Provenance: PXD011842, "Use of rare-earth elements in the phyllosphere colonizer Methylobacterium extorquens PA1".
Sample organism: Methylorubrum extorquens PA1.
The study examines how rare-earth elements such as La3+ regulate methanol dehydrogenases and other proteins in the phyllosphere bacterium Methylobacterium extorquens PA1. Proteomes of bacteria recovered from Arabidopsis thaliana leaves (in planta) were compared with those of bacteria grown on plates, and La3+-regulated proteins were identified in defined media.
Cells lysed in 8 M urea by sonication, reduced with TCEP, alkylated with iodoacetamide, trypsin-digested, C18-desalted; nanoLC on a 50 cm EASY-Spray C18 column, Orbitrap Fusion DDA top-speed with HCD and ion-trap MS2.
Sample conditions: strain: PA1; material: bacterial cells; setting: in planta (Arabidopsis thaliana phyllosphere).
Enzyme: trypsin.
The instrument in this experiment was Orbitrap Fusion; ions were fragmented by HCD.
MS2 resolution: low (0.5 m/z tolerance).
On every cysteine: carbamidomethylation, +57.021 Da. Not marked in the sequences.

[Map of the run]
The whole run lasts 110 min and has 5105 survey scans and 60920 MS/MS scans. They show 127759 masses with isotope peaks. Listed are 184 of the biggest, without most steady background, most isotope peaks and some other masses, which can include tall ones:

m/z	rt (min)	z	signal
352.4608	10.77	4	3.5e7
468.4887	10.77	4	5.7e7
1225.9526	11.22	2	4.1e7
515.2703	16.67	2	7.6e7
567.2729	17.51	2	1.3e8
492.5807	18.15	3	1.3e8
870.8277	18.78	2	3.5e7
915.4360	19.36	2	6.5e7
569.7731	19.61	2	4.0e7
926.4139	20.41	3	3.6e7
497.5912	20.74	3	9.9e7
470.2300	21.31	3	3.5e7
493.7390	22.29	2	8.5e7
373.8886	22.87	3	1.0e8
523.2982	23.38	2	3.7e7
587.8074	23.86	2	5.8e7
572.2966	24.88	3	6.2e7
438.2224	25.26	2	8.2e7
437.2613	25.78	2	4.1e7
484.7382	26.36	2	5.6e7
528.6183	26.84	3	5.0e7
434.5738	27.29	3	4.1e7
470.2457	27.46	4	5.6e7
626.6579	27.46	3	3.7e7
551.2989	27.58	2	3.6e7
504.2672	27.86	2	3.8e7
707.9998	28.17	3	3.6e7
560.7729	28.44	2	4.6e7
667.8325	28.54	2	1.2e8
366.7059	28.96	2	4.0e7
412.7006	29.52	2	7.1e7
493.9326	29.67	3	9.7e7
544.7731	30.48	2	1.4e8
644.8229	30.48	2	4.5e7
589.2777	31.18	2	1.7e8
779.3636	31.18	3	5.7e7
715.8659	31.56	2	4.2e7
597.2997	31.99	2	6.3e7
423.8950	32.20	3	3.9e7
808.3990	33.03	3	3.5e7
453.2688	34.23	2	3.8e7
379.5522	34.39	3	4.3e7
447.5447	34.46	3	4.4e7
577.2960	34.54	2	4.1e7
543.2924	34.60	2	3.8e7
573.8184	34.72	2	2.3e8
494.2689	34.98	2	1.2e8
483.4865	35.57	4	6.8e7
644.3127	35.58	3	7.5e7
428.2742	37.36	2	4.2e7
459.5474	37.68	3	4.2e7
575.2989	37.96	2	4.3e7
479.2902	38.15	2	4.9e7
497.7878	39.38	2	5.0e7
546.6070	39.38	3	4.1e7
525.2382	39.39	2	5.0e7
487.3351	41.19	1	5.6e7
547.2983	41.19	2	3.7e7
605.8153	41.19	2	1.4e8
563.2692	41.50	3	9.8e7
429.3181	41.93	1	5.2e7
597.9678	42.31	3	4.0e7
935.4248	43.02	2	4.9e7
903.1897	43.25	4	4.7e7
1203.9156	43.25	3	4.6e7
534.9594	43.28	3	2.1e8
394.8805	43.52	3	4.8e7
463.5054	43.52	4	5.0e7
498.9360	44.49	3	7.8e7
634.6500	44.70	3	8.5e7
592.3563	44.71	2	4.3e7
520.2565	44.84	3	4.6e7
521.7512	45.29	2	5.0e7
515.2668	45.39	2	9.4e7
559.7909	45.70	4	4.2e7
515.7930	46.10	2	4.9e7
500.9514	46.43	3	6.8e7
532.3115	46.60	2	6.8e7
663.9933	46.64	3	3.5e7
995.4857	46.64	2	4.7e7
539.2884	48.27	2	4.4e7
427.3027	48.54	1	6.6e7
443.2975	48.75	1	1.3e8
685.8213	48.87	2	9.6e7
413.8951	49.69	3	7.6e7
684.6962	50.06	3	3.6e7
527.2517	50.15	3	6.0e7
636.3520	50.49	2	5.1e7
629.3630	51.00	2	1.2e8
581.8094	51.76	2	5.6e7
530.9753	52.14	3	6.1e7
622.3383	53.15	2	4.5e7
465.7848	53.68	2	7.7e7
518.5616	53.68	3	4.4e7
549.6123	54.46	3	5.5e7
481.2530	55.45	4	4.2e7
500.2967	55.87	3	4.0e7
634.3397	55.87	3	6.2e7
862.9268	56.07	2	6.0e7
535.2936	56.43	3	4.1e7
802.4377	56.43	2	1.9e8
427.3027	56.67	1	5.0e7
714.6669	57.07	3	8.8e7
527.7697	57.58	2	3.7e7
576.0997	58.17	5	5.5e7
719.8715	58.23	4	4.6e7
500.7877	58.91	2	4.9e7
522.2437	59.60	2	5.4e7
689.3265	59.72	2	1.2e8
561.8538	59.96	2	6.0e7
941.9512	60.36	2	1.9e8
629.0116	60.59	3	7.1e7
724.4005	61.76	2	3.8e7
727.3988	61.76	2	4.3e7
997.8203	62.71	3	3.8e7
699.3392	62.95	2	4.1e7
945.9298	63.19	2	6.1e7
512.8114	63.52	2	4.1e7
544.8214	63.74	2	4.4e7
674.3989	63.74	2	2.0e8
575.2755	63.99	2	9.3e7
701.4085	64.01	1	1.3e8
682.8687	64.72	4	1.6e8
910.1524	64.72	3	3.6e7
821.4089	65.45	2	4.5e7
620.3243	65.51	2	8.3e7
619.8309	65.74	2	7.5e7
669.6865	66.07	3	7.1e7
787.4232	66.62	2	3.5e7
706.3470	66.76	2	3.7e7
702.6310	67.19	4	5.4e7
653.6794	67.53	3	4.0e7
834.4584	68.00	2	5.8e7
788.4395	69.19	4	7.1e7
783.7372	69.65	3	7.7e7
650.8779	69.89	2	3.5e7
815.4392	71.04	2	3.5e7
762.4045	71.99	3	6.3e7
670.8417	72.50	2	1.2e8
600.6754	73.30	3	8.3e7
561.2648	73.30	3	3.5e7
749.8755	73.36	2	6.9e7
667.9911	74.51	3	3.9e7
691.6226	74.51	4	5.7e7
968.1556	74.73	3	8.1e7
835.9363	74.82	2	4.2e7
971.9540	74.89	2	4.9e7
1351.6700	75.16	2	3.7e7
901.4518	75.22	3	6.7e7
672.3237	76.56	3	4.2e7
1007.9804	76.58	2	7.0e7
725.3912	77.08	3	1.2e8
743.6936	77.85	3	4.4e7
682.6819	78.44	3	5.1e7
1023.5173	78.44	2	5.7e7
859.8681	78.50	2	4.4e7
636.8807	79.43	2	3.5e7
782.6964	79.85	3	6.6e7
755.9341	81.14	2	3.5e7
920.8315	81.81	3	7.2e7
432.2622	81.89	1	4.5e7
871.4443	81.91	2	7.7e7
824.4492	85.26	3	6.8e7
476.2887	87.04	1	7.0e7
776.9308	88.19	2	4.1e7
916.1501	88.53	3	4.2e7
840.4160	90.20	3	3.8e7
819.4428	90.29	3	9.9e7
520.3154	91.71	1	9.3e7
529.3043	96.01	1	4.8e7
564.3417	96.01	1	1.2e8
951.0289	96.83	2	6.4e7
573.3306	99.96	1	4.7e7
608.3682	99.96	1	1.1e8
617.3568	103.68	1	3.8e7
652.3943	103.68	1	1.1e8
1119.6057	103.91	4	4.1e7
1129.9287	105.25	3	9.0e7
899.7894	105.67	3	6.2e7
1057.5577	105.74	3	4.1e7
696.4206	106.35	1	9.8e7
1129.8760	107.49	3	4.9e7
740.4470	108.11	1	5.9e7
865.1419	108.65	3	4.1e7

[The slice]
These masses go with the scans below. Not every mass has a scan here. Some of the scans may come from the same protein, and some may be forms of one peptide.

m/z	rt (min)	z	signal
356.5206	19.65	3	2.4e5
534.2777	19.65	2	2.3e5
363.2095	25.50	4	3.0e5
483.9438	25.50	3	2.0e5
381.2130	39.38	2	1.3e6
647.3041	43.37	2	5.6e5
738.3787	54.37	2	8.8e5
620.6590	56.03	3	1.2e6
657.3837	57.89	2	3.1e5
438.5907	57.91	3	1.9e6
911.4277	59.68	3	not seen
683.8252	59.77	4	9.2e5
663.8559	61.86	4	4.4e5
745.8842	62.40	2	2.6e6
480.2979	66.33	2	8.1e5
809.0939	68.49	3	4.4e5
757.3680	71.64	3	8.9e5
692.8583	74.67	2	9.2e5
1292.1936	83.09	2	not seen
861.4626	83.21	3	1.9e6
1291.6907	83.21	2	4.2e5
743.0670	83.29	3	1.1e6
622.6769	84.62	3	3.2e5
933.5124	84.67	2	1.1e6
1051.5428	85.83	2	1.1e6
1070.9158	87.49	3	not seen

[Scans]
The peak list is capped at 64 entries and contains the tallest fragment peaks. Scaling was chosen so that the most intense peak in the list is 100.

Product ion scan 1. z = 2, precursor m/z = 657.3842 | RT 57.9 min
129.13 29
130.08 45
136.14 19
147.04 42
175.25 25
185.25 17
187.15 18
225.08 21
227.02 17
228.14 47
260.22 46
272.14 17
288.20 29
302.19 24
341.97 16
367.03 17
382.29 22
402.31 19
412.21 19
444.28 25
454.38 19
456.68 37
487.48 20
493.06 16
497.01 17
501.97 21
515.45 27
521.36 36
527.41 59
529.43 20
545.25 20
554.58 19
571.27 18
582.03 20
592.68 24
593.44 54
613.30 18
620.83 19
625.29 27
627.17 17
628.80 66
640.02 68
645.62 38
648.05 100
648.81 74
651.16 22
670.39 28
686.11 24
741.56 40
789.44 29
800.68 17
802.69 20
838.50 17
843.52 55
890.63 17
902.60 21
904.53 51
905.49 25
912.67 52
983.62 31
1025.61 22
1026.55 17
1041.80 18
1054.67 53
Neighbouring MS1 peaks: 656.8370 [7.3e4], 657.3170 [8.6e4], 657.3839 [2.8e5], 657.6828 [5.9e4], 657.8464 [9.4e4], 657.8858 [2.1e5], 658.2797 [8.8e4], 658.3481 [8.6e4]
Proposed peptide: GAGSHYLLLAALK
Estimated confidence: 99%
Alternatives: -
Source protein: Putative aliphatic sulfonates-binding protein (Mchl_3719, B7KX13, Methylorubrum extorquens)
What each peak is: 593.44 (y11^2), 1054.67 (b11), 912.67 (b9), 904.53 (y8), 260.22 (y2), 147.04 (y1), 741.56 (y7), 521.36 (y9^2), 983.62 (b10), 129.13 (b2), 515.45 (y5), 905.49 (y8+i), 382.29 (a5), 402.31 (y4), 136.14 (Imm-Y), 1041.80 (y9)

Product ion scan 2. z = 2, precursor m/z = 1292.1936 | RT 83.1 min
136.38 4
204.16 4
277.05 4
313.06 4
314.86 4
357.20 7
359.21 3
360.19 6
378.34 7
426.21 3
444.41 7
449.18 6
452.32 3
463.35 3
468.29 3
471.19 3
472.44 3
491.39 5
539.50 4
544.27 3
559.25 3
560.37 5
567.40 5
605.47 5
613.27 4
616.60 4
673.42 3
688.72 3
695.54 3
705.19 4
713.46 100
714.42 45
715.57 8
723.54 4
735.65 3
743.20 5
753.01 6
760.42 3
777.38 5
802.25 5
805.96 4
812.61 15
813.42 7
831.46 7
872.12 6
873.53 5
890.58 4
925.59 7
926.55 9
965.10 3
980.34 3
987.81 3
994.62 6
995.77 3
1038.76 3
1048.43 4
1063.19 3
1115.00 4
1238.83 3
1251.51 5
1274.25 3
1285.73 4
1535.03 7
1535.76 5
Proposed peptide: ITYIAQEAASPEAQAILVPGDSPLK with an M+1 precursor
Estimated confidence: 99%
Alternatives: -
Source protein: Putative aliphatic sulfonates-binding protein (Mchl_3719, B7KX13, Methylorubrum extorquens)
What each peak is: 713.46 (y7), 714.42 (y7+i), 812.61 (y8), 357.20 (y3), 378.34 (b3), 1535.03 (y15), 813.42 (y8+i), 444.41 (y4), 925.59 (y9), 873.53 (b8-NH3), 491.39 (b4), 890.58 (b8), 673.42 (b6-NH3), 1038.76 (y10), 695.54 (y7-H2O), 463.35 (a4)

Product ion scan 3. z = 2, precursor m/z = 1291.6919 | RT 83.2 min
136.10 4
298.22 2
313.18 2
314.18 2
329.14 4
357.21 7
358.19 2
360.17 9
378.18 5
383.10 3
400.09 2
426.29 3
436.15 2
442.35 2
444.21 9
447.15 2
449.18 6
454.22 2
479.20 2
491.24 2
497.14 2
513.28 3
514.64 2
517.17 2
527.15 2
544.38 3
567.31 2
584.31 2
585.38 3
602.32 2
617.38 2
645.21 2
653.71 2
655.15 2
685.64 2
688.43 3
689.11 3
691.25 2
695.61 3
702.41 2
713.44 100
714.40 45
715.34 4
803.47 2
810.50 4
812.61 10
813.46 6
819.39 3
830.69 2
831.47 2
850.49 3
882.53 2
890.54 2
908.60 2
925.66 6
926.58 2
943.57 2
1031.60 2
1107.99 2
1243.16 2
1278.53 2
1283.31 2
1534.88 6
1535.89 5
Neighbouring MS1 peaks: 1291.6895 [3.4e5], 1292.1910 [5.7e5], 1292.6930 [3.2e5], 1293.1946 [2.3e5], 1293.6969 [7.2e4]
Proposed peptide: ITYIAQEAASPEAQAILVPGDSPLK
Estimated confidence: 90%
Alternatives: -
Source protein: Putative aliphatic sulfonates-binding protein (Mchl_3719, B7KX13, Methylorubrum extorquens)
What each peak is: 713.44 (y7), 714.40 (y7+i), 812.61 (y8), 360.17 (b3-H2O), 444.21 (y4), 357.21 (y3), 925.66 (y9), 813.46 (y8+i), 1534.88 (y15), 1535.89 (y15+i), 378.18 (b3), 136.10 (Imm-Y), 544.38 (b5-H2O), 819.39 (b7), 426.29 (y4-H2O), 926.58 (y9+i), 908.60 (y9-NH3), 358.19 (y3+i), 1031.60 (b10-NH3)

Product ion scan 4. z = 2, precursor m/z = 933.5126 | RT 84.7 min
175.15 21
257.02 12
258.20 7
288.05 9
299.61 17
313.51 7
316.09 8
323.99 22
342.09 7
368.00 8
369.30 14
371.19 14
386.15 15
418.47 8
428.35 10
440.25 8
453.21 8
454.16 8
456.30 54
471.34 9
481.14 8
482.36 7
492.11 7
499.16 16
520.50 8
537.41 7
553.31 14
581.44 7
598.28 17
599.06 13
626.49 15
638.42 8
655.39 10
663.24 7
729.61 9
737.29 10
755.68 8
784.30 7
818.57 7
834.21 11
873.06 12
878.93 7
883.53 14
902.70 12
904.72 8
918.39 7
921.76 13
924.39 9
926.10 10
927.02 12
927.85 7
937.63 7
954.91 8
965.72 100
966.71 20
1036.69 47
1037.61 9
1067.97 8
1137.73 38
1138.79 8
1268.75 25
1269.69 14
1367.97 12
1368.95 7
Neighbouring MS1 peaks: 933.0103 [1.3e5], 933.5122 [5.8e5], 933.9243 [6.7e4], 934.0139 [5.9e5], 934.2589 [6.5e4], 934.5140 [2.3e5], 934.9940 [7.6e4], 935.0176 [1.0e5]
Proposed peptide: AGQELVMTAPLEAVPLAR
Estimated confidence: 99%
Alternatives: -
Source protein: Aminopeptidase (TK0001_2231, A0A2N9ANG4, Methylorubrum extorquens)
What each peak is: 965.72 (y9), 456.30 (y4), 1036.69 (y10), 1137.73 (y11), 1268.75 (y12), 175.15 (y1), 966.71 (y9+i), 598.28 (b6), 499.16 (b5), 626.49 (y6), 386.15 (b4), 1269.69 (y12+i), 883.53 (b9-H2O), 369.30 (b4-NH3), 1367.97 (y13), 257.02 (b3), 924.39 (precursor-H2O^2), 729.61 (b7), 471.34 (a5), 1037.61 (y10+i), 1138.79 (y11+i), 755.68 (y7), 368.00 (b4-H2O), 481.14 (b5-H2O), 581.44 (b6-NH3), 1368.95 (y13+i), 537.41 (y5-H2O)

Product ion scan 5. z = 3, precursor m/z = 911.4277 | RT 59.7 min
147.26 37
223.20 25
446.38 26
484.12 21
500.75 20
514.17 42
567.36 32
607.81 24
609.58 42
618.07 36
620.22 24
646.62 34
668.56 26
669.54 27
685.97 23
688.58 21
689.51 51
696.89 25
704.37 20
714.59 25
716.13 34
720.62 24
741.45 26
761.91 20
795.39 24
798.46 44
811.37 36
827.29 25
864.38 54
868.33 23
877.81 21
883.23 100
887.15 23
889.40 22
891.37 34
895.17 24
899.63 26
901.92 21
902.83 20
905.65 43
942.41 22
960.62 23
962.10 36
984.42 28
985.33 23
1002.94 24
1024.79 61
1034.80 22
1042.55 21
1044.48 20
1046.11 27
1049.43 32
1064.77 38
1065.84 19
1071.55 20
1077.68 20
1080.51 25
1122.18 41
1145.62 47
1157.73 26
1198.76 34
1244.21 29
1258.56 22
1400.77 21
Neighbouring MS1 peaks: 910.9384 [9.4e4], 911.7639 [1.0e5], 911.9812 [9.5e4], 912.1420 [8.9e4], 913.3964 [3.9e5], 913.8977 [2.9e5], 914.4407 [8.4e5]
Proposed peptide: FRGPGTDLTVGLADDHEWCGGATTAK
Estimated confidence: 90%
Alternatives: -
Source protein: Aminopeptidase (TK0001_2231, A0A2N9ANG4, Methylorubrum extorquens)
What each peak is: 905.65 (precursor-H2O^3), 609.58 (y11^2), 1064.77 (b19^2), 147.26 (y1), 1198.76 (b23-H2O^2), 891.37 (b17^2), 984.42 (b18^2), 827.29 (b16^2 or b8-NH3), 1080.51 (y10), 607.81 (b12^2), 1258.56 (b24^2), 1400.77 (b14), 1044.48 (b10)

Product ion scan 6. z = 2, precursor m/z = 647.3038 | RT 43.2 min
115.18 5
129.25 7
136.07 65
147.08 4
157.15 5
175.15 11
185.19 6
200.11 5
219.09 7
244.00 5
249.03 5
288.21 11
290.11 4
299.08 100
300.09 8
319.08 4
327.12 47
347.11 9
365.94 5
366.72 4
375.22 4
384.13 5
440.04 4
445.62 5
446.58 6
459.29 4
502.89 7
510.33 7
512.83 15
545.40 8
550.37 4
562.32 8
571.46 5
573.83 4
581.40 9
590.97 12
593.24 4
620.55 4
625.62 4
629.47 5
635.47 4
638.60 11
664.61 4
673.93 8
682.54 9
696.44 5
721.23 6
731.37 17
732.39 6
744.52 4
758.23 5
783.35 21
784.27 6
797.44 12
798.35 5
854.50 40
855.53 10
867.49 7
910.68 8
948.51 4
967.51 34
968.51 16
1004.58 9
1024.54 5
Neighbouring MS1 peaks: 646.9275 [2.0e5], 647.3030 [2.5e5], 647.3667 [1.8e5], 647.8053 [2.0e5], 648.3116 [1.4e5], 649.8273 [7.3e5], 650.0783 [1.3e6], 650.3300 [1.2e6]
Proposed peptide: YYLASDAYAEK
Estimated confidence: 99%
Alternatives: -
Source protein: Putative aliphatic sulfonates-binding protein (Mchl_3719, B7KX13, Methylorubrum extorquens)
What each peak is: 299.08 (a2), 327.12 (b2), 854.50 (y8), 967.51 (y9), 783.35 (y7), 968.51 (y9+i), 638.60 (precursor-H2O^2), 855.53 (y8+i), 581.40 (y5), 347.11 (y3), 510.33 (y4), 696.44 (y6), 147.08 (y1)

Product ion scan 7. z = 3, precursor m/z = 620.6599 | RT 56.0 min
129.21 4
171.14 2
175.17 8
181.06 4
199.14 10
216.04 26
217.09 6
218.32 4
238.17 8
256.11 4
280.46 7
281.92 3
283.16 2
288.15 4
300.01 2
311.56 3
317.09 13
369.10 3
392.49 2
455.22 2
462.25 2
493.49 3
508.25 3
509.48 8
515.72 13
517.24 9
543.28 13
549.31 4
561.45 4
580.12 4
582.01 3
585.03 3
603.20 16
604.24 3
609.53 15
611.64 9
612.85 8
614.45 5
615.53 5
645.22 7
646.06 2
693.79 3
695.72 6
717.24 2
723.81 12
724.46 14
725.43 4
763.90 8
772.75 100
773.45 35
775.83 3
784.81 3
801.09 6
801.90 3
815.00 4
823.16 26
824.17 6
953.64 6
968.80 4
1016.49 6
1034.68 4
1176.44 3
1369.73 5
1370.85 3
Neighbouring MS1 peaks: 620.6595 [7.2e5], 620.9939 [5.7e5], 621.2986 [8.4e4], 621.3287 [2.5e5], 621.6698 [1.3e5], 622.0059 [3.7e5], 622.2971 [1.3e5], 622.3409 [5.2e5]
Proposed peptide: SQTPGTAALPFTERLDR
Estimated confidence: 99%
Alternatives: -
Source protein: Aminopeptidase (TK0001_2231, A0A2N9ANG4, Methylorubrum extorquens)
What each peak is: 772.75 (y14^2), 823.16 (y15^2), 216.04 (b2), 609.53 (y10^2), 317.09 (b3), 543.28 (y15-H2O^3 or y15-NH3^3), 515.72 (y14^3), 723.81 (y13^2), 199.14 (b2-NH3), 517.24 (y8^2), 175.17 (y1), 1016.49 (y8-NH3), 300.01 (b3-NH3)

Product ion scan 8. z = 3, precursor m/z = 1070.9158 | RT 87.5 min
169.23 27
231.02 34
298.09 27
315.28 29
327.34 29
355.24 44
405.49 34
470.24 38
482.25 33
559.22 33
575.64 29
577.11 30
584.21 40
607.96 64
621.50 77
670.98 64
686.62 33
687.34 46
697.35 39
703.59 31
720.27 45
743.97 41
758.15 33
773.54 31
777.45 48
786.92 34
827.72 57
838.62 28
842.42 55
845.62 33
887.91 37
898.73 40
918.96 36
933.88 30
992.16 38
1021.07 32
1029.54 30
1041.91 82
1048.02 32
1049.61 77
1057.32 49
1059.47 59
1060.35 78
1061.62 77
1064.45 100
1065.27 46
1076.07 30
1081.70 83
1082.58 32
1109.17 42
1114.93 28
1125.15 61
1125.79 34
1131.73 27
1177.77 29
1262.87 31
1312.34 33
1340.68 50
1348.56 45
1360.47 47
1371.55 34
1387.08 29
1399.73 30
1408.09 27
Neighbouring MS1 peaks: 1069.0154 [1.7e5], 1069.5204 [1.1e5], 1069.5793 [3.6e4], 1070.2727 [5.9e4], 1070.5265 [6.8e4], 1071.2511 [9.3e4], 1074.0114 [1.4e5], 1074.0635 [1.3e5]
Proposed peptide: unknown

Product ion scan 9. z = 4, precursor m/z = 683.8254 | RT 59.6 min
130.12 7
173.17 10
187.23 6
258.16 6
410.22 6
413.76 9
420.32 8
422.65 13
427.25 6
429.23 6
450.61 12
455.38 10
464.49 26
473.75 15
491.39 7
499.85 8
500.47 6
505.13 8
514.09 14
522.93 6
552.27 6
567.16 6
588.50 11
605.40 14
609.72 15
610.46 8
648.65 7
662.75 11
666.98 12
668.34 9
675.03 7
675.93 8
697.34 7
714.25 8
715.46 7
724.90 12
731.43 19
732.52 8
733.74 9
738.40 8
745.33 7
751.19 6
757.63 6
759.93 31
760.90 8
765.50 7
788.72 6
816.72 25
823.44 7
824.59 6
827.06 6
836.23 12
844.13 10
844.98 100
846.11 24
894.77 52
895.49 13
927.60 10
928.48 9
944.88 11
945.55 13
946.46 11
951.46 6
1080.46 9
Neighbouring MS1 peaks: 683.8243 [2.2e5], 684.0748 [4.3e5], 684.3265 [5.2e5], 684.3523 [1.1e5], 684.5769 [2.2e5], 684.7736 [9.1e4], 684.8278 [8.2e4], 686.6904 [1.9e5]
Proposed peptide: FRGPGTDLTVGLADDHEWCGGATTAK
Estimated confidence: 99%
Alternatives: -
Source protein: Aminopeptidase (TK0001_2231, A0A2N9ANG4, Methylorubrum extorquens)
What each peak is: 844.98 (y16^2), 894.77 (y17^2), 759.93 (y14^2), 816.72 (y15^2), 731.43 (b7), 605.40 (y7), 422.65 (b8^2), 945.55 (b9), 666.98 (y12^2), 944.88 (y18^2), 927.60 (b9-H2O), 668.34 (y19^3), 1080.46 (y10), 732.52 (b7+i), 420.32 (y4), 130.12 (y1-NH3), 491.39 (y5), 765.50 (y8), 522.93 (b10^2), 258.16 (b5^2), 951.46 (y9), 827.06 (b16^2)

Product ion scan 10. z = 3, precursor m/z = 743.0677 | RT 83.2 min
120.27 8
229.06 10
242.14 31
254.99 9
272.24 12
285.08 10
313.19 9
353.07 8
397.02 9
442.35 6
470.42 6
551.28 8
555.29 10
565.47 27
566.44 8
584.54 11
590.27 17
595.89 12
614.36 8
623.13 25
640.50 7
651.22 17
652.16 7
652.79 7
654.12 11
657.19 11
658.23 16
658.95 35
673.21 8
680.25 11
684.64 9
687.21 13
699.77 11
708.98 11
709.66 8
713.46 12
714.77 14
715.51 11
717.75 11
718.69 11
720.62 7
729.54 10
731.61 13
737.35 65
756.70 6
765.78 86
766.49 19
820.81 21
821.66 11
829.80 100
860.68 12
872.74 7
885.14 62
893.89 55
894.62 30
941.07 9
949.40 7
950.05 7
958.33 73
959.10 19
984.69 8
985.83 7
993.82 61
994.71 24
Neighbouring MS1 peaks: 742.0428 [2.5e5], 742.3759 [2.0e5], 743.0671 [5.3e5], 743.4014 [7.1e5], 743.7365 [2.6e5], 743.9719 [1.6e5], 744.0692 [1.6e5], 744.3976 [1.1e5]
Proposed peptide: AGLAEQQTIADAFRAEGLLPR
Estimated confidence: 99%
Alternatives: -
Source protein: a variant or close relative of Putative aliphatic sulfonates-binding protein (Mchl_3719, B7KX13, Methylorubrum extorquens)
What each peak is: 829.80 (y15^2), 765.78 (y14^2), 958.33 (y17^2), 993.82 (y18^2), 893.89 (y16^2), 242.14 (b3), 565.47 (y10^2), 623.13 (y11^2), 658.23 (y12^2), 714.77 (y13^2), 272.24 (y2), 680.25 (b7-H2O), 555.29 (y5), 684.64 (y6), 313.19 (b4), 120.27 (Imm-F), 442.35 (b5)

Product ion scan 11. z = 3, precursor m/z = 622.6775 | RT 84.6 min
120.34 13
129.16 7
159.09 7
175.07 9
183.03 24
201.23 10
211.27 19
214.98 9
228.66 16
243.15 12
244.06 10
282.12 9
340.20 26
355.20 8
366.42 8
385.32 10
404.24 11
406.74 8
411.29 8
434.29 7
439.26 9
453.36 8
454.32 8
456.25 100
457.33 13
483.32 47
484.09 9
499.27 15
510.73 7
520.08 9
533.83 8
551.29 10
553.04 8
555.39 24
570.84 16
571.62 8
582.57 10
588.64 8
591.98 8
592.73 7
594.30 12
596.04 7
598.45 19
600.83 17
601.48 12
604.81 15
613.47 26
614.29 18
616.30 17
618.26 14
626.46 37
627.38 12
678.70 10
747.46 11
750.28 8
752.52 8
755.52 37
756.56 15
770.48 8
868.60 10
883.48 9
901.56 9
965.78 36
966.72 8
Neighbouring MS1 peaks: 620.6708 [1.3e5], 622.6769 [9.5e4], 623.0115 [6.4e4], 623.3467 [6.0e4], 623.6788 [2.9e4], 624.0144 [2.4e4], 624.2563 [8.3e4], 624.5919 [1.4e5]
The same neutral mass as scan 4, in a different charge state and at about the same time. Recurring here: scan 4's b5, b6, y1, y4, y6, y7 and y9.
Proposed peptide: AGQELVMTAPLEAVPLAR
Estimated confidence: 99%
Alternatives: -
Source protein: Aminopeptidase (TK0001_2231, A0A2N9ANG4, Methylorubrum extorquens)
What each peak is: 456.25 (y4), 483.32 (y9^2), 626.46 (y6), 755.52 (y7), 965.78 (y9), 555.39 (y5), 598.45 (b6), 228.66 (y4^2), 756.56 (y7+i), 499.27 (b5), 457.33 (y4+i), 627.38 (y6+i), 868.60 (y8), 901.56 (b9), 175.07 (y1), 883.48 (b9-H2O), 966.72 (y9+i), 129.16 (b2)

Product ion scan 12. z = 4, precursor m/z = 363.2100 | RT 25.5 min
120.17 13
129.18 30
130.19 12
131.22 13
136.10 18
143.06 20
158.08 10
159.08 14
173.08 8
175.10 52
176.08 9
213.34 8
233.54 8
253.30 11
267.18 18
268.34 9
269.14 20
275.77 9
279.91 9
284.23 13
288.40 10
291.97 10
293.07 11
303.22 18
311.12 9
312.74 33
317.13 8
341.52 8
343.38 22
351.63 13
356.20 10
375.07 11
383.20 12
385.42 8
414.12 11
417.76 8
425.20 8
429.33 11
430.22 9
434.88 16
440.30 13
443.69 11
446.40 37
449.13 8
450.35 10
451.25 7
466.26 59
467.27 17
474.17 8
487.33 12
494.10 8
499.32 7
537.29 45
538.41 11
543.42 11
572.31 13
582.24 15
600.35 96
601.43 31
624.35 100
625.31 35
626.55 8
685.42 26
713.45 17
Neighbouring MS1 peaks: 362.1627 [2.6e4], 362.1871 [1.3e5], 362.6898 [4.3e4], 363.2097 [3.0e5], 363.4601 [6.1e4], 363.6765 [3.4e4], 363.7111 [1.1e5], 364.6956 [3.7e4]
Proposed peptide: ILRDGTGLSAYKR
Estimated confidence: 99%
Alternatives: -
Source protein: Putative aliphatic sulfonates-binding protein (Mchl_3719, B7KX13, Methylorubrum extorquens)
What each peak is: 624.35 (y5), 466.26 (y3), 175.10 (y1), 537.29 (y4), 446.40 (y12^3), 625.31 (y5+i), 312.74 (y5^2), 136.10 (Imm-Y), 303.22 (y2), 713.45 (b7), 467.27 (y3+i), 383.20 (b3), 538.41 (y4+i), 158.08 (y1-NH3)

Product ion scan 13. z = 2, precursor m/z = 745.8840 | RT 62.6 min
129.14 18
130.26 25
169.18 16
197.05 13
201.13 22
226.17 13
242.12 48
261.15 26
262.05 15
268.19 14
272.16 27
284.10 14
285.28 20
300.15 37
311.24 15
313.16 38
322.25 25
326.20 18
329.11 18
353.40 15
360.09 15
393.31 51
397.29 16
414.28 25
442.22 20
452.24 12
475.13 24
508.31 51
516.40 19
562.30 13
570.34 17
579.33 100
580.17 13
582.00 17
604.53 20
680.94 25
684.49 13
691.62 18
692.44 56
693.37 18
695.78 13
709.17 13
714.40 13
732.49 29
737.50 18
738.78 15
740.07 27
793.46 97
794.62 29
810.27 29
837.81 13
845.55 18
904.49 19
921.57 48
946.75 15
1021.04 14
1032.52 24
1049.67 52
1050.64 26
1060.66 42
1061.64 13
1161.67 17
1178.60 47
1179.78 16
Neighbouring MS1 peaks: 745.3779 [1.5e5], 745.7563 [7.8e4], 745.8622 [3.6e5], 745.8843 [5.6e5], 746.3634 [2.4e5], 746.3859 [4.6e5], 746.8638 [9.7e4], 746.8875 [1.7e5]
Compared with scan 10, this peptide measures about 736.43 Da lighter. Shared peaks include scan 10's b3, b4 and b5. Moved by the same mass, divided by the ion's charge: that scan's y14^2 to 397.29 (y7^2 here).
Proposed peptide: AGLAEQQTIADAFR
Estimated confidence: 99%
Alternatives: -
Source protein: a variant or close relative of Putative aliphatic sulfonates-binding protein (Mchl_3719, B7KX13, Methylorubrum extorquens)
What each peak is: 579.33 (y5), 793.46 (y7), 692.44 (y6), 1049.67 (y9), 508.31 (y4), 393.31 (y3), 242.12 (b3), 921.57 (y8), 1178.60 (y10), 313.16 (b4), 794.62 (y7+i), 1050.64 (y9+i), 414.28 (a5), 322.25 (y2), 1032.52 (y9-NH3), 442.22 (b5), 285.28 (a4), 904.49 (y8-NH3), 693.37 (y6+i), 129.14 (b2), 570.34 (b6), 1179.78 (y10+i), 397.29 (y7^2), 580.17 (y5+i), 562.30 (y5-NH3)

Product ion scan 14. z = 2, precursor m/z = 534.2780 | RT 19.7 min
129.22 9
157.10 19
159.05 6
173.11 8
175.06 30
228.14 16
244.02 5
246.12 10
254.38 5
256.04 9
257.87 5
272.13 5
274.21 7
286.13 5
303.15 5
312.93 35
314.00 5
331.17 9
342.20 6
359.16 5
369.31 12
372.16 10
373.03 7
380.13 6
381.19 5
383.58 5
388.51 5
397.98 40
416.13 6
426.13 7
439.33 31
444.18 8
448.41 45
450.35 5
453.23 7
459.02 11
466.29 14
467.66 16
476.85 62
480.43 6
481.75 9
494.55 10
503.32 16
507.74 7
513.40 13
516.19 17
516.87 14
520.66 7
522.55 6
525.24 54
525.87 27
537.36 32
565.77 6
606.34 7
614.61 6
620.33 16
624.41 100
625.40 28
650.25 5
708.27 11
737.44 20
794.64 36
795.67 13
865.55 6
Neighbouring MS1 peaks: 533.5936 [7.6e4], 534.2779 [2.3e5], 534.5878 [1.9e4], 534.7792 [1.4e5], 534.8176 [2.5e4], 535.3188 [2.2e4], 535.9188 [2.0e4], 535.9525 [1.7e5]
Compared with scan 12, the neutral mass is about 382.27 Da lighter. Shared peaks include that scan's y1, y3, y4, y5 and y5^2. Shifted by that mass: that scan's b7 to 331.17 (b4 here).
Proposed peptide: DGTGLSAYKR
Estimated confidence: 99%
Alternatives: -
Source protein: Putative aliphatic sulfonates-binding protein (Mchl_3719, B7KX13, Methylorubrum extorquens)
What each peak is: 624.41 (y5), 476.85 (y9^2), 525.24 (precursor-H2O^2), 448.41 (y8^2), 397.98 (y7^2), 794.64 (y7), 312.93 (y5^2), 537.36 (y4), 175.06 (y1), 625.40 (y5+i), 737.44 (y6), 157.10 (y1-H2O), 466.29 (y3), 795.67 (y7+i), 369.31 (y6^2), 246.12 (a3), 331.17 (b4), 256.04 (b3-H2O), 173.11 (b2), 444.18 (b5), 426.13 (b5-H2O), 606.34 (y5-H2O), 274.21 (b3), 865.55 (a9), 286.13 (y2-NH3)

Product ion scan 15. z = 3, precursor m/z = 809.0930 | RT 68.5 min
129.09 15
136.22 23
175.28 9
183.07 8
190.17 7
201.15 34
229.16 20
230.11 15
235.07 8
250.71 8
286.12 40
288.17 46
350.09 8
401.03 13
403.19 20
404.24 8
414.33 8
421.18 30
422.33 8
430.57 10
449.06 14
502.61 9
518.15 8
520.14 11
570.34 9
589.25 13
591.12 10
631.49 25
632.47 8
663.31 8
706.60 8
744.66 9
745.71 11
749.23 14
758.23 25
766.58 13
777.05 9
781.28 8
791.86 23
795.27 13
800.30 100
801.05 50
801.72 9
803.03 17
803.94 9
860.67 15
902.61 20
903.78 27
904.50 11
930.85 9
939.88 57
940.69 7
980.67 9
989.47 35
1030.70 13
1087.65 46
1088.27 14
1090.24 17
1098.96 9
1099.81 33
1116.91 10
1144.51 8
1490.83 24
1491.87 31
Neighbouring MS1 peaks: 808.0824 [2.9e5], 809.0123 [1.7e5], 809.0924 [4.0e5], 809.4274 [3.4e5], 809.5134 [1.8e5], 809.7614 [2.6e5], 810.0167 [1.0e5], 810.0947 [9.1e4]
Proposed peptide: VEGYVASTKPLSYQGTLIDDIR
Estimated confidence: 99%
Alternatives: -
Source protein: Aminopeptidase (TK0001_2231, A0A2N9ANG4, Methylorubrum extorquens)
What each peak is: 939.88 (y17^2), 288.17 (y2), 286.12 (b3), 989.47 (y18^2), 201.15 (a2), 631.49 (y5), 1490.83 (y13), 136.22 (Imm-Y), 229.16 (b2), 403.19 (y3), 902.61 (y8), 1090.24 (y20-H2O^2), 860.67 (y15^2), 449.06 (b4), 1030.70 (y9), 175.28 (y1), 744.66 (y6), 1098.96 (y20^2), 632.47 (y5+i), 518.15 (y4), 250.71 (y4-H2O^2), 404.24 (y3+i)

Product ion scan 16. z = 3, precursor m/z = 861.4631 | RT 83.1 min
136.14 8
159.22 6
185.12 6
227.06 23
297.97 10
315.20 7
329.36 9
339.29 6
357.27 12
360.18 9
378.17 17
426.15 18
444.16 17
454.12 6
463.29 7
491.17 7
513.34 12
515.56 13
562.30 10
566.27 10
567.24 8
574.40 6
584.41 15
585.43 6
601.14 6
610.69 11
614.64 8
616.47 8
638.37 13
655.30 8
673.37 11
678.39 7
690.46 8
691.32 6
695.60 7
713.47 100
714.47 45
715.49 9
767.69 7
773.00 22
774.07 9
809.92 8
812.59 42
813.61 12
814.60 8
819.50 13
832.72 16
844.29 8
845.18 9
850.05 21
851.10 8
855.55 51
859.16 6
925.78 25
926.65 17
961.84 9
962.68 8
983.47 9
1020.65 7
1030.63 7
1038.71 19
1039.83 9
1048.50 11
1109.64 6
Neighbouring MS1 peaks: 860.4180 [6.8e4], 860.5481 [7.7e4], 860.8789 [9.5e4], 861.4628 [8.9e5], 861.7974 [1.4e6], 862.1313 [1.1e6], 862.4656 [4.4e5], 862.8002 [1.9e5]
Same neutral mass as scan 3, at another charge and at about the same time. Shared peaks include that scan's b3, b7, y3, y4, y7, y8 and y9.
Proposed peptide: ITYIAQEAASPEAQAILVPGDSPLK
Estimated confidence: 99%
Alternatives: -
Source protein: Putative aliphatic sulfonates-binding protein (Mchl_3719, B7KX13, Methylorubrum extorquens)
What each peak is: 713.47 (y7), 855.55 (precursor-H2O^3), 714.47 (y7+i), 812.59 (y8), 925.78 (y9), 773.00 (b15^2), 1038.71 (y10), 378.17 (b3), 926.65 (y9+i), 444.16 (y4), 819.50 (b7), 357.27 (y3), 813.61 (y8+i), 673.37 (b13^2 or b6-NH3), 1048.50 (b10), 562.30 (b5), 360.18 (b3-H2O), 1039.83 (y10+i), 690.46 (b6), 655.30 (y13^2), 616.47 (y6), 136.14 (Imm-Y), 491.17 (b4), 1030.63 (b10-H2O), 1109.64 (y11), 339.29 (y3-H2O)

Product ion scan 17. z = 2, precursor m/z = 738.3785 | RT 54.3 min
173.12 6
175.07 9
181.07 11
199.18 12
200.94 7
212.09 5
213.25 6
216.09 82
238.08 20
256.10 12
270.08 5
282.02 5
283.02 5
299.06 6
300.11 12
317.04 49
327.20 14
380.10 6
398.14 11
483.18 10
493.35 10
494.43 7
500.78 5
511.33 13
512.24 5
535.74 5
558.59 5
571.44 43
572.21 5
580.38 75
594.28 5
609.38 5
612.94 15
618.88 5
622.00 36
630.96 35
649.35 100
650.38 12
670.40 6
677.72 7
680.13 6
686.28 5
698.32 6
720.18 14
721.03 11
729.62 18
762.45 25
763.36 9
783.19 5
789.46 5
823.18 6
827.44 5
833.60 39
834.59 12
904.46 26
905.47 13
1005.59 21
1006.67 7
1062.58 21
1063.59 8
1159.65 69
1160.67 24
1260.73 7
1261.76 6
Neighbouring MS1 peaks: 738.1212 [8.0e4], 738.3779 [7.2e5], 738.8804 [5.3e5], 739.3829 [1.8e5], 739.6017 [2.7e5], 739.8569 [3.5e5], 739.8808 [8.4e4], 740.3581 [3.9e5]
Against scan 7, this peptide measures about 384.22 Da lighter. Shared peaks include that scan's b2, b3 and y1. Shifted by that mass, divided by the ion's charge: scan 7's y14^2 to 580.38 (y11^2 here), y15^2 to 630.96 (y12^2 here).
Proposed peptide: SQTPGTAALPFTER
Estimated confidence: 99%
Alternatives: -
Source protein: Aminopeptidase (TK0001_2231, A0A2N9ANG4, Methylorubrum extorquens)
What each peak is: 649.35 (y5), 216.09 (b2), 580.38 (y11^2), 1159.65 (y11), 317.04 (b3), 571.44 (y11-H2O^2), 833.60 (y7), 622.00 (y12-H2O^2), 630.96 (y12^2), 904.46 (y8), 762.45 (y6), 1160.67 (y11+i), 1062.58 (y10), 1005.59 (y9), 729.62 (precursor-H2O^2), 905.47 (y8+i), 300.11 (b3-NH3), 199.18 (b2-NH3), 834.59 (y7+i), 650.38 (y5+i), 763.36 (y6+i), 175.07 (y1), 1063.59 (y10+i), 1260.73 (y12), 1006.67 (y9+i), 299.06 (b3-H2O), 1261.76 (y12+i), 827.44 (b9)

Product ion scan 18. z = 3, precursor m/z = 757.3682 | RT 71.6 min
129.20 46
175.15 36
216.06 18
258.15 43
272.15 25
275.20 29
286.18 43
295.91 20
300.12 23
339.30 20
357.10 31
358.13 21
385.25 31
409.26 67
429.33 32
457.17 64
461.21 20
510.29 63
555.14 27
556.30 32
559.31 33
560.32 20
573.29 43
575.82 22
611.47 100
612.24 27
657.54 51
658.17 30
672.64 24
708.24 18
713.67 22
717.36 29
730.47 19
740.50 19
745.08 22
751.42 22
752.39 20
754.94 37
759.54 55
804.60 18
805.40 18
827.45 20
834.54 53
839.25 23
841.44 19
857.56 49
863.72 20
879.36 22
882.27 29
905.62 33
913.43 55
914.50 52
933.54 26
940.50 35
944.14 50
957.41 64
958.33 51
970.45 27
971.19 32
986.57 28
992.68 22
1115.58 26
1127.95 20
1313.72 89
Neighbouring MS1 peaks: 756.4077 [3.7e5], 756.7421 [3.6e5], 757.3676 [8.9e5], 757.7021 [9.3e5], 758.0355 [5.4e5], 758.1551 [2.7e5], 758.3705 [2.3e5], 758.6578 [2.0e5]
Proposed peptide: N(deam)GIVCNANIPTEEVFTTPHR
Estimated confidence: 98%
Alternatives: -
Source protein: Aminopeptidase (TK0001_2231, A0A2N9ANG4, Methylorubrum extorquens)
What each peak is: 611.47 (y5), 1313.72 (y11), 409.26 (y3), 957.41 (b9), 510.29 (y4), 657.54 (y11^2), 857.56 (y7), 286.18 (b3), 258.15 (a3), 175.15 (y1), 940.50 (b9-NH3), 429.33 (y7^2), 971.19 (b18-H2O^2), 385.25 (b4), 986.57 (y8), 1115.58 (y9), 751.42 (precursor-H2O^3), 827.45 (b8-NH3), 863.72 (y15^2), 730.47 (b7), 740.50 (y6-H2O)

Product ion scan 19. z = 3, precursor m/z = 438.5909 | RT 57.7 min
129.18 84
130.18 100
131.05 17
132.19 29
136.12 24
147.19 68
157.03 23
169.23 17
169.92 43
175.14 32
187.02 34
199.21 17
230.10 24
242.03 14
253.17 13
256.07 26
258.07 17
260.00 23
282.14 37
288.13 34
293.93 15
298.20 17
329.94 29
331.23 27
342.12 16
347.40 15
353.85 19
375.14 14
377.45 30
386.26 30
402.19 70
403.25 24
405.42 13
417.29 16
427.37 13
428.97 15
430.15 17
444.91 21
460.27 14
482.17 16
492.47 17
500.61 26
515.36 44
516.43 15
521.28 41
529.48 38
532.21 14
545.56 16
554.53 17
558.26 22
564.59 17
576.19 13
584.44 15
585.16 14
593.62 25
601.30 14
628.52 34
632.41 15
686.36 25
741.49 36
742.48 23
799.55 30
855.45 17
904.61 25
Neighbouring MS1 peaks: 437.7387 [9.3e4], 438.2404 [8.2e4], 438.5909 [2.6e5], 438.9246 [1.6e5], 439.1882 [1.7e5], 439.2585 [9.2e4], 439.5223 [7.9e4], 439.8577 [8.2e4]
The same neutral mass as scan 1, at another charge and at about the same time. The peaks in common include scan 1's b2, y1, y4, y5, y7, y8, y9^2 and y11^2.
Proposed peptide: GAGSHYLLLAALK
Estimated confidence: 99%
Alternatives: -
Source protein: Putative aliphatic sulfonates-binding protein (Mchl_3719, B7KX13, Methylorubrum extorquens)
What each peak is: 129.18 (b2), 402.19 (y4), 147.19 (y1), 515.36 (y5), 521.28 (y9^2), 741.49 (y7), 628.52 (y6), 799.55 (b8), 331.23 (y3), 904.61 (y8), 686.36 (b7), 593.62 (y11^2), 136.12 (Imm-Y), 403.25 (y4+i), 492.47 (b10^2), 516.43 (y5+i), 584.44 (b12^2 or y11-H2O^2)

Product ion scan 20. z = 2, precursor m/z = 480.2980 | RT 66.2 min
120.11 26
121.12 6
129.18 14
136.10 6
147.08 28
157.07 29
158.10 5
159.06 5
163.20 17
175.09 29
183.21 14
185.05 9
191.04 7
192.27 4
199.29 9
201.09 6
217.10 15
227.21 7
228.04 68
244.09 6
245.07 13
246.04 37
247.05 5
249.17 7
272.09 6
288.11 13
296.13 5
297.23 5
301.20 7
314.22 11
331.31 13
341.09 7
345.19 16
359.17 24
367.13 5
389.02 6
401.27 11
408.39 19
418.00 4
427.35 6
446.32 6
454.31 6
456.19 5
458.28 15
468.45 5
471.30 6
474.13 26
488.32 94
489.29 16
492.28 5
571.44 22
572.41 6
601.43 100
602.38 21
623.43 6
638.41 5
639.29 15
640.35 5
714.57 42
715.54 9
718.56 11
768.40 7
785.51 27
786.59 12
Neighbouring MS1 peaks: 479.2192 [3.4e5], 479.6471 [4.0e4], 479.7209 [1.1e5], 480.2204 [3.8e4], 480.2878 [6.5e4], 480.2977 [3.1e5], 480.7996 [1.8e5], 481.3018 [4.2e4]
Proposed peptide: SSALISLLR
Estimated confidence: 99%
Alternatives: -
Source protein: Putative aliphatic sulfonates-binding protein (Mchl_3719, B7KX13, Methylorubrum extorquens)
What each peak is: 601.43 (y5), 488.32 (y4), 228.04 (b3-H2O), 714.57 (y6), 246.04 (b3), 175.09 (b2 or y1), 157.07 (b2-H2O or y1-H2O), 147.08 (a2), 785.51 (y7 or b8), 359.17 (b4), 602.38 (y5+i), 489.29 (y4+i), 288.11 (y2), 401.27 (y3), 715.54 (y6+i), 341.09 (b4-H2O), 301.20 (y5^2), 454.31 (b5-H2O)

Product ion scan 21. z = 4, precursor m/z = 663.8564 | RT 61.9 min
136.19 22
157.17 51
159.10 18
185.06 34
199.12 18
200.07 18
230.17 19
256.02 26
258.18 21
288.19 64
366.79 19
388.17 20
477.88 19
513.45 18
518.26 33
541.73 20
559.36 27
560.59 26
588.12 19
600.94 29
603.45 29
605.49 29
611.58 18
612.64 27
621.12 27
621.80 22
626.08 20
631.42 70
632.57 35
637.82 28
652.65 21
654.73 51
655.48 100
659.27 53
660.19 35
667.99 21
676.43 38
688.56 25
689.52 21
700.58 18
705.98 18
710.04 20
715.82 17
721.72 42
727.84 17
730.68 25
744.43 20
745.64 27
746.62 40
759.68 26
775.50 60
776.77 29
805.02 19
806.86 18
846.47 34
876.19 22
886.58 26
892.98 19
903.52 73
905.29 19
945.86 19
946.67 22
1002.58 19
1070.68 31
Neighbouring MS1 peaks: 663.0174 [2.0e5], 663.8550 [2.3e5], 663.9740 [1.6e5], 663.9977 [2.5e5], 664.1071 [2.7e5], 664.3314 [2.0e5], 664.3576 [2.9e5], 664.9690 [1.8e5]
Against scan 15, the neutral mass is about 227.14 Da heavier. Recurring here: scan 15's y2, y4, y5 and y6. Moved by the same mass: that scan's b3 to 513.45 (b5 here), b4 to 676.43 (b6 here).
Proposed peptide: ARVEGYVASTKPLSYQGTLIDDIR
Estimated confidence: 99%
Alternatives: -
Source protein: Aminopeptidase (TK0001_2231, A0A2N9ANG4, Methylorubrum extorquens)
What each peak is: 631.42 (y5), 288.19 (y2), 775.50 (b7), 157.17 (y1-H2O), 676.43 (b6), 632.57 (y5+i), 846.47 (b8), 518.26 (y4), 1070.68 (y19^2), 688.56 (y12-H2O^2), 730.68 (b14^2), 876.19 (b16^2), 136.19 (Imm-Y), 744.43 (y6), 1002.58 (b19-H2O^2), 513.45 (b5)

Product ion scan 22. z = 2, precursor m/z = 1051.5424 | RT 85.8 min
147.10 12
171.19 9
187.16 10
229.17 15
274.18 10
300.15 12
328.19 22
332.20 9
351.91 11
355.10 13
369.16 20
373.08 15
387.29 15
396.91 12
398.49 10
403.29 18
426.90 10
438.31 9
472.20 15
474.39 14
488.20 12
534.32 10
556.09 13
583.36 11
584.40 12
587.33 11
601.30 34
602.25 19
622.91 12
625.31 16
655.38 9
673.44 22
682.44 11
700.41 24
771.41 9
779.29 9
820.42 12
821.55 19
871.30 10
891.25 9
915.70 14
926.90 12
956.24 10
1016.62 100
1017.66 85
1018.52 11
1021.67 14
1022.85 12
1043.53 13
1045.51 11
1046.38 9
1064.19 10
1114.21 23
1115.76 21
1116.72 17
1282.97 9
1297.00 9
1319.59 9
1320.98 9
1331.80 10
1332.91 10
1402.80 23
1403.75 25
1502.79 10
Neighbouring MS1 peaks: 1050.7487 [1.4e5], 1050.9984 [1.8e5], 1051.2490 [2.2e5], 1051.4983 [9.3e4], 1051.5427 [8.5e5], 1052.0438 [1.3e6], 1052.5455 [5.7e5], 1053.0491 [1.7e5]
Proposed peptide: IDVSADVADTVPVFAQAANAK
Estimated confidence: 99%
Alternatives: -
Source protein: Putative aliphatic sulfonates-binding protein (Mchl_3719, B7KX13, Methylorubrum extorquens)
What each peak is: 1016.62 (y10), 601.30 (b6), 1403.75 (y14+i), 700.41 (b7), 1402.80 (y14), 328.19 (b3), 673.44 (y7), 1115.76 (y11), 403.29 (y4), 1116.72 (y11+i), 387.29 (a4), 229.17 (b2), 474.39 (y5), 820.42 (y8), 300.15 (a3), 147.10 (y1), 584.40 (y6-H2O), 583.36 (b6-H2O), 682.44 (b7-H2O), 1332.91 (y13+i), 1331.80 (y13), 332.20 (y3), 771.41 (b8), 655.38 (y7-H2O)

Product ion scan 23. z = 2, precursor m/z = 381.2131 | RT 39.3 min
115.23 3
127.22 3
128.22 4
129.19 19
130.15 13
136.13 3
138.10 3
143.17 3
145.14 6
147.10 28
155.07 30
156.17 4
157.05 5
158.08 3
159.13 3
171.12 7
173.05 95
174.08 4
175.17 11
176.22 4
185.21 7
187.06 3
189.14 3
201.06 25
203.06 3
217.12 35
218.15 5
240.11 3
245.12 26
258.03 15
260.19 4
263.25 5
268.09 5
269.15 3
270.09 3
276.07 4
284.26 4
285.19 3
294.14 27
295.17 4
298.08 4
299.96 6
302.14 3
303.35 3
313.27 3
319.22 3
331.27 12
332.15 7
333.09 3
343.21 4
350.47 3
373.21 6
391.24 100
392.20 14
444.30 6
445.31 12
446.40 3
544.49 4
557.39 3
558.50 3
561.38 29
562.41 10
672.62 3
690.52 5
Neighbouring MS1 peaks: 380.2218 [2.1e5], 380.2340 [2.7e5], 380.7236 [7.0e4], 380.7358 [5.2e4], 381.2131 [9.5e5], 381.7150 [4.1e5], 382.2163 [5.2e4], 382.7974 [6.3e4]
Proposed peptide: AEGLPFK
Estimated confidence: 99%
Alternatives: -
Source protein: Putative aliphatic sulfonates-binding protein (Mchl_3719, B7KX13, Methylorubrum extorquens)
What each peak is: 391.24 (y3), 173.05 (a2), 561.38 (y5), 147.10 (y1), 294.14 (y2), 201.06 (b2), 258.03 (b3), 392.20 (y3+i), 562.41 (y5+i), 373.21 (y3-H2O), 240.11 (b3-H2O)

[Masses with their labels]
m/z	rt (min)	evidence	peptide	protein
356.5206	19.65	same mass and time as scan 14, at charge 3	DGTGLSAYKR	Putative aliphatic sulfonates-binding protein (B7KX13)
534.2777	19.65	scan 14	DGTGLSAYKR	Putative aliphatic sulfonates-binding protein (B7KX13)
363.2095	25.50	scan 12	ILRDGTGLSAYKR	Putative aliphatic sulfonates-binding protein (B7KX13)
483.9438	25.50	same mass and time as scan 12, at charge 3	ILRDGTGLSAYKR	Putative aliphatic sulfonates-binding protein (B7KX13)
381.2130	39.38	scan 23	AEGLPFK	Putative aliphatic sulfonates-binding protein (B7KX13)
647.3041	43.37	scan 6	YYLASDAYAEK	Putative aliphatic sulfonates-binding protein (B7KX13)
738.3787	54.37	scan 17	SQTPGTAALPFTER	Aminopeptidase (A0A2N9ANG4)
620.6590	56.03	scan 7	SQTPGTAALPFTERLDR	Aminopeptidase (A0A2N9ANG4)
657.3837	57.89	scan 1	GAGSHYLLLAALK	Putative aliphatic sulfonates-binding protein (B7KX13)
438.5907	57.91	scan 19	GAGSHYLLLAALK	Putative aliphatic sulfonates-binding protein (B7KX13)
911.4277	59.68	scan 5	FRGPGTDLTVGLADDHEWCGGATTAK	Aminopeptidase (A0A2N9ANG4)
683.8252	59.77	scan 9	FRGPGTDLTVGLADDHEWCGGATTAK	Aminopeptidase (A0A2N9ANG4)
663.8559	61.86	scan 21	ARVEGYVASTKPLSYQGTLIDDIR	Aminopeptidase (A0A2N9ANG4)
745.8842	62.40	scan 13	AGLAEQQTIADAFR	a variant or close relative of Putative aliphatic sulfonates-binding protein (B7KX13)
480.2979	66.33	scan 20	SSALISLLR	Putative aliphatic sulfonates-binding protein (B7KX13)
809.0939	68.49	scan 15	VEGYVASTKPLSYQGTLIDDIR	Aminopeptidase (A0A2N9ANG4)
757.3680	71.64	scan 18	N(deam)GIVCNANIPTEEVFTTPHR	Aminopeptidase (A0A2N9ANG4)
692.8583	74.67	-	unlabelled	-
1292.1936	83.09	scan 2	ITYIAQEAASPEAQAILVPGDSPLK with an M+1 precursor	Putative aliphatic sulfonates-binding protein (B7KX13)
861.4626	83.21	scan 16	ITYIAQEAASPEAQAILVPGDSPLK	Putative aliphatic sulfonates-binding protein (B7KX13)
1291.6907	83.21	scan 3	ITYIAQEAASPEAQAILVPGDSPLK	Putative aliphatic sulfonates-binding protein (B7KX13)
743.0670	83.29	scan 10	AGLAEQQTIADAFRAEGLLPR	a variant or close relative of Putative aliphatic sulfonates-binding protein (B7KX13)
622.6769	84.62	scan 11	AGQELVMTAPLEAVPLAR	Aminopeptidase (A0A2N9ANG4)
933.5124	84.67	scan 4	AGQELVMTAPLEAVPLAR	Aminopeptidase (A0A2N9ANG4)
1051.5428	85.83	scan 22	IDVSADVADTVPVFAQAANAK	Putative aliphatic sulfonates-binding protein (B7KX13)
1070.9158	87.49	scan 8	unlabelled	-

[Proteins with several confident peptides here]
- Scans 1, 2, 3, 6, 10, 12, 13, 14, 16, 19, 20, 22 and 23: 10 peptides of Putative aliphatic sulfonates-binding protein (Mchl_3719, B7KX13, Methylorubrum extorquens) or of its close relatives.
- Scans 4, 5, 7, 9, 11, 15, 17, 18 and 21: 7 peptides of Aminopeptidase (TK0001_2231, A0A2N9ANG4, Methylorubrum extorquens). These scans cover residues 2-18, 32-49 and 220-289 of its 419 residues.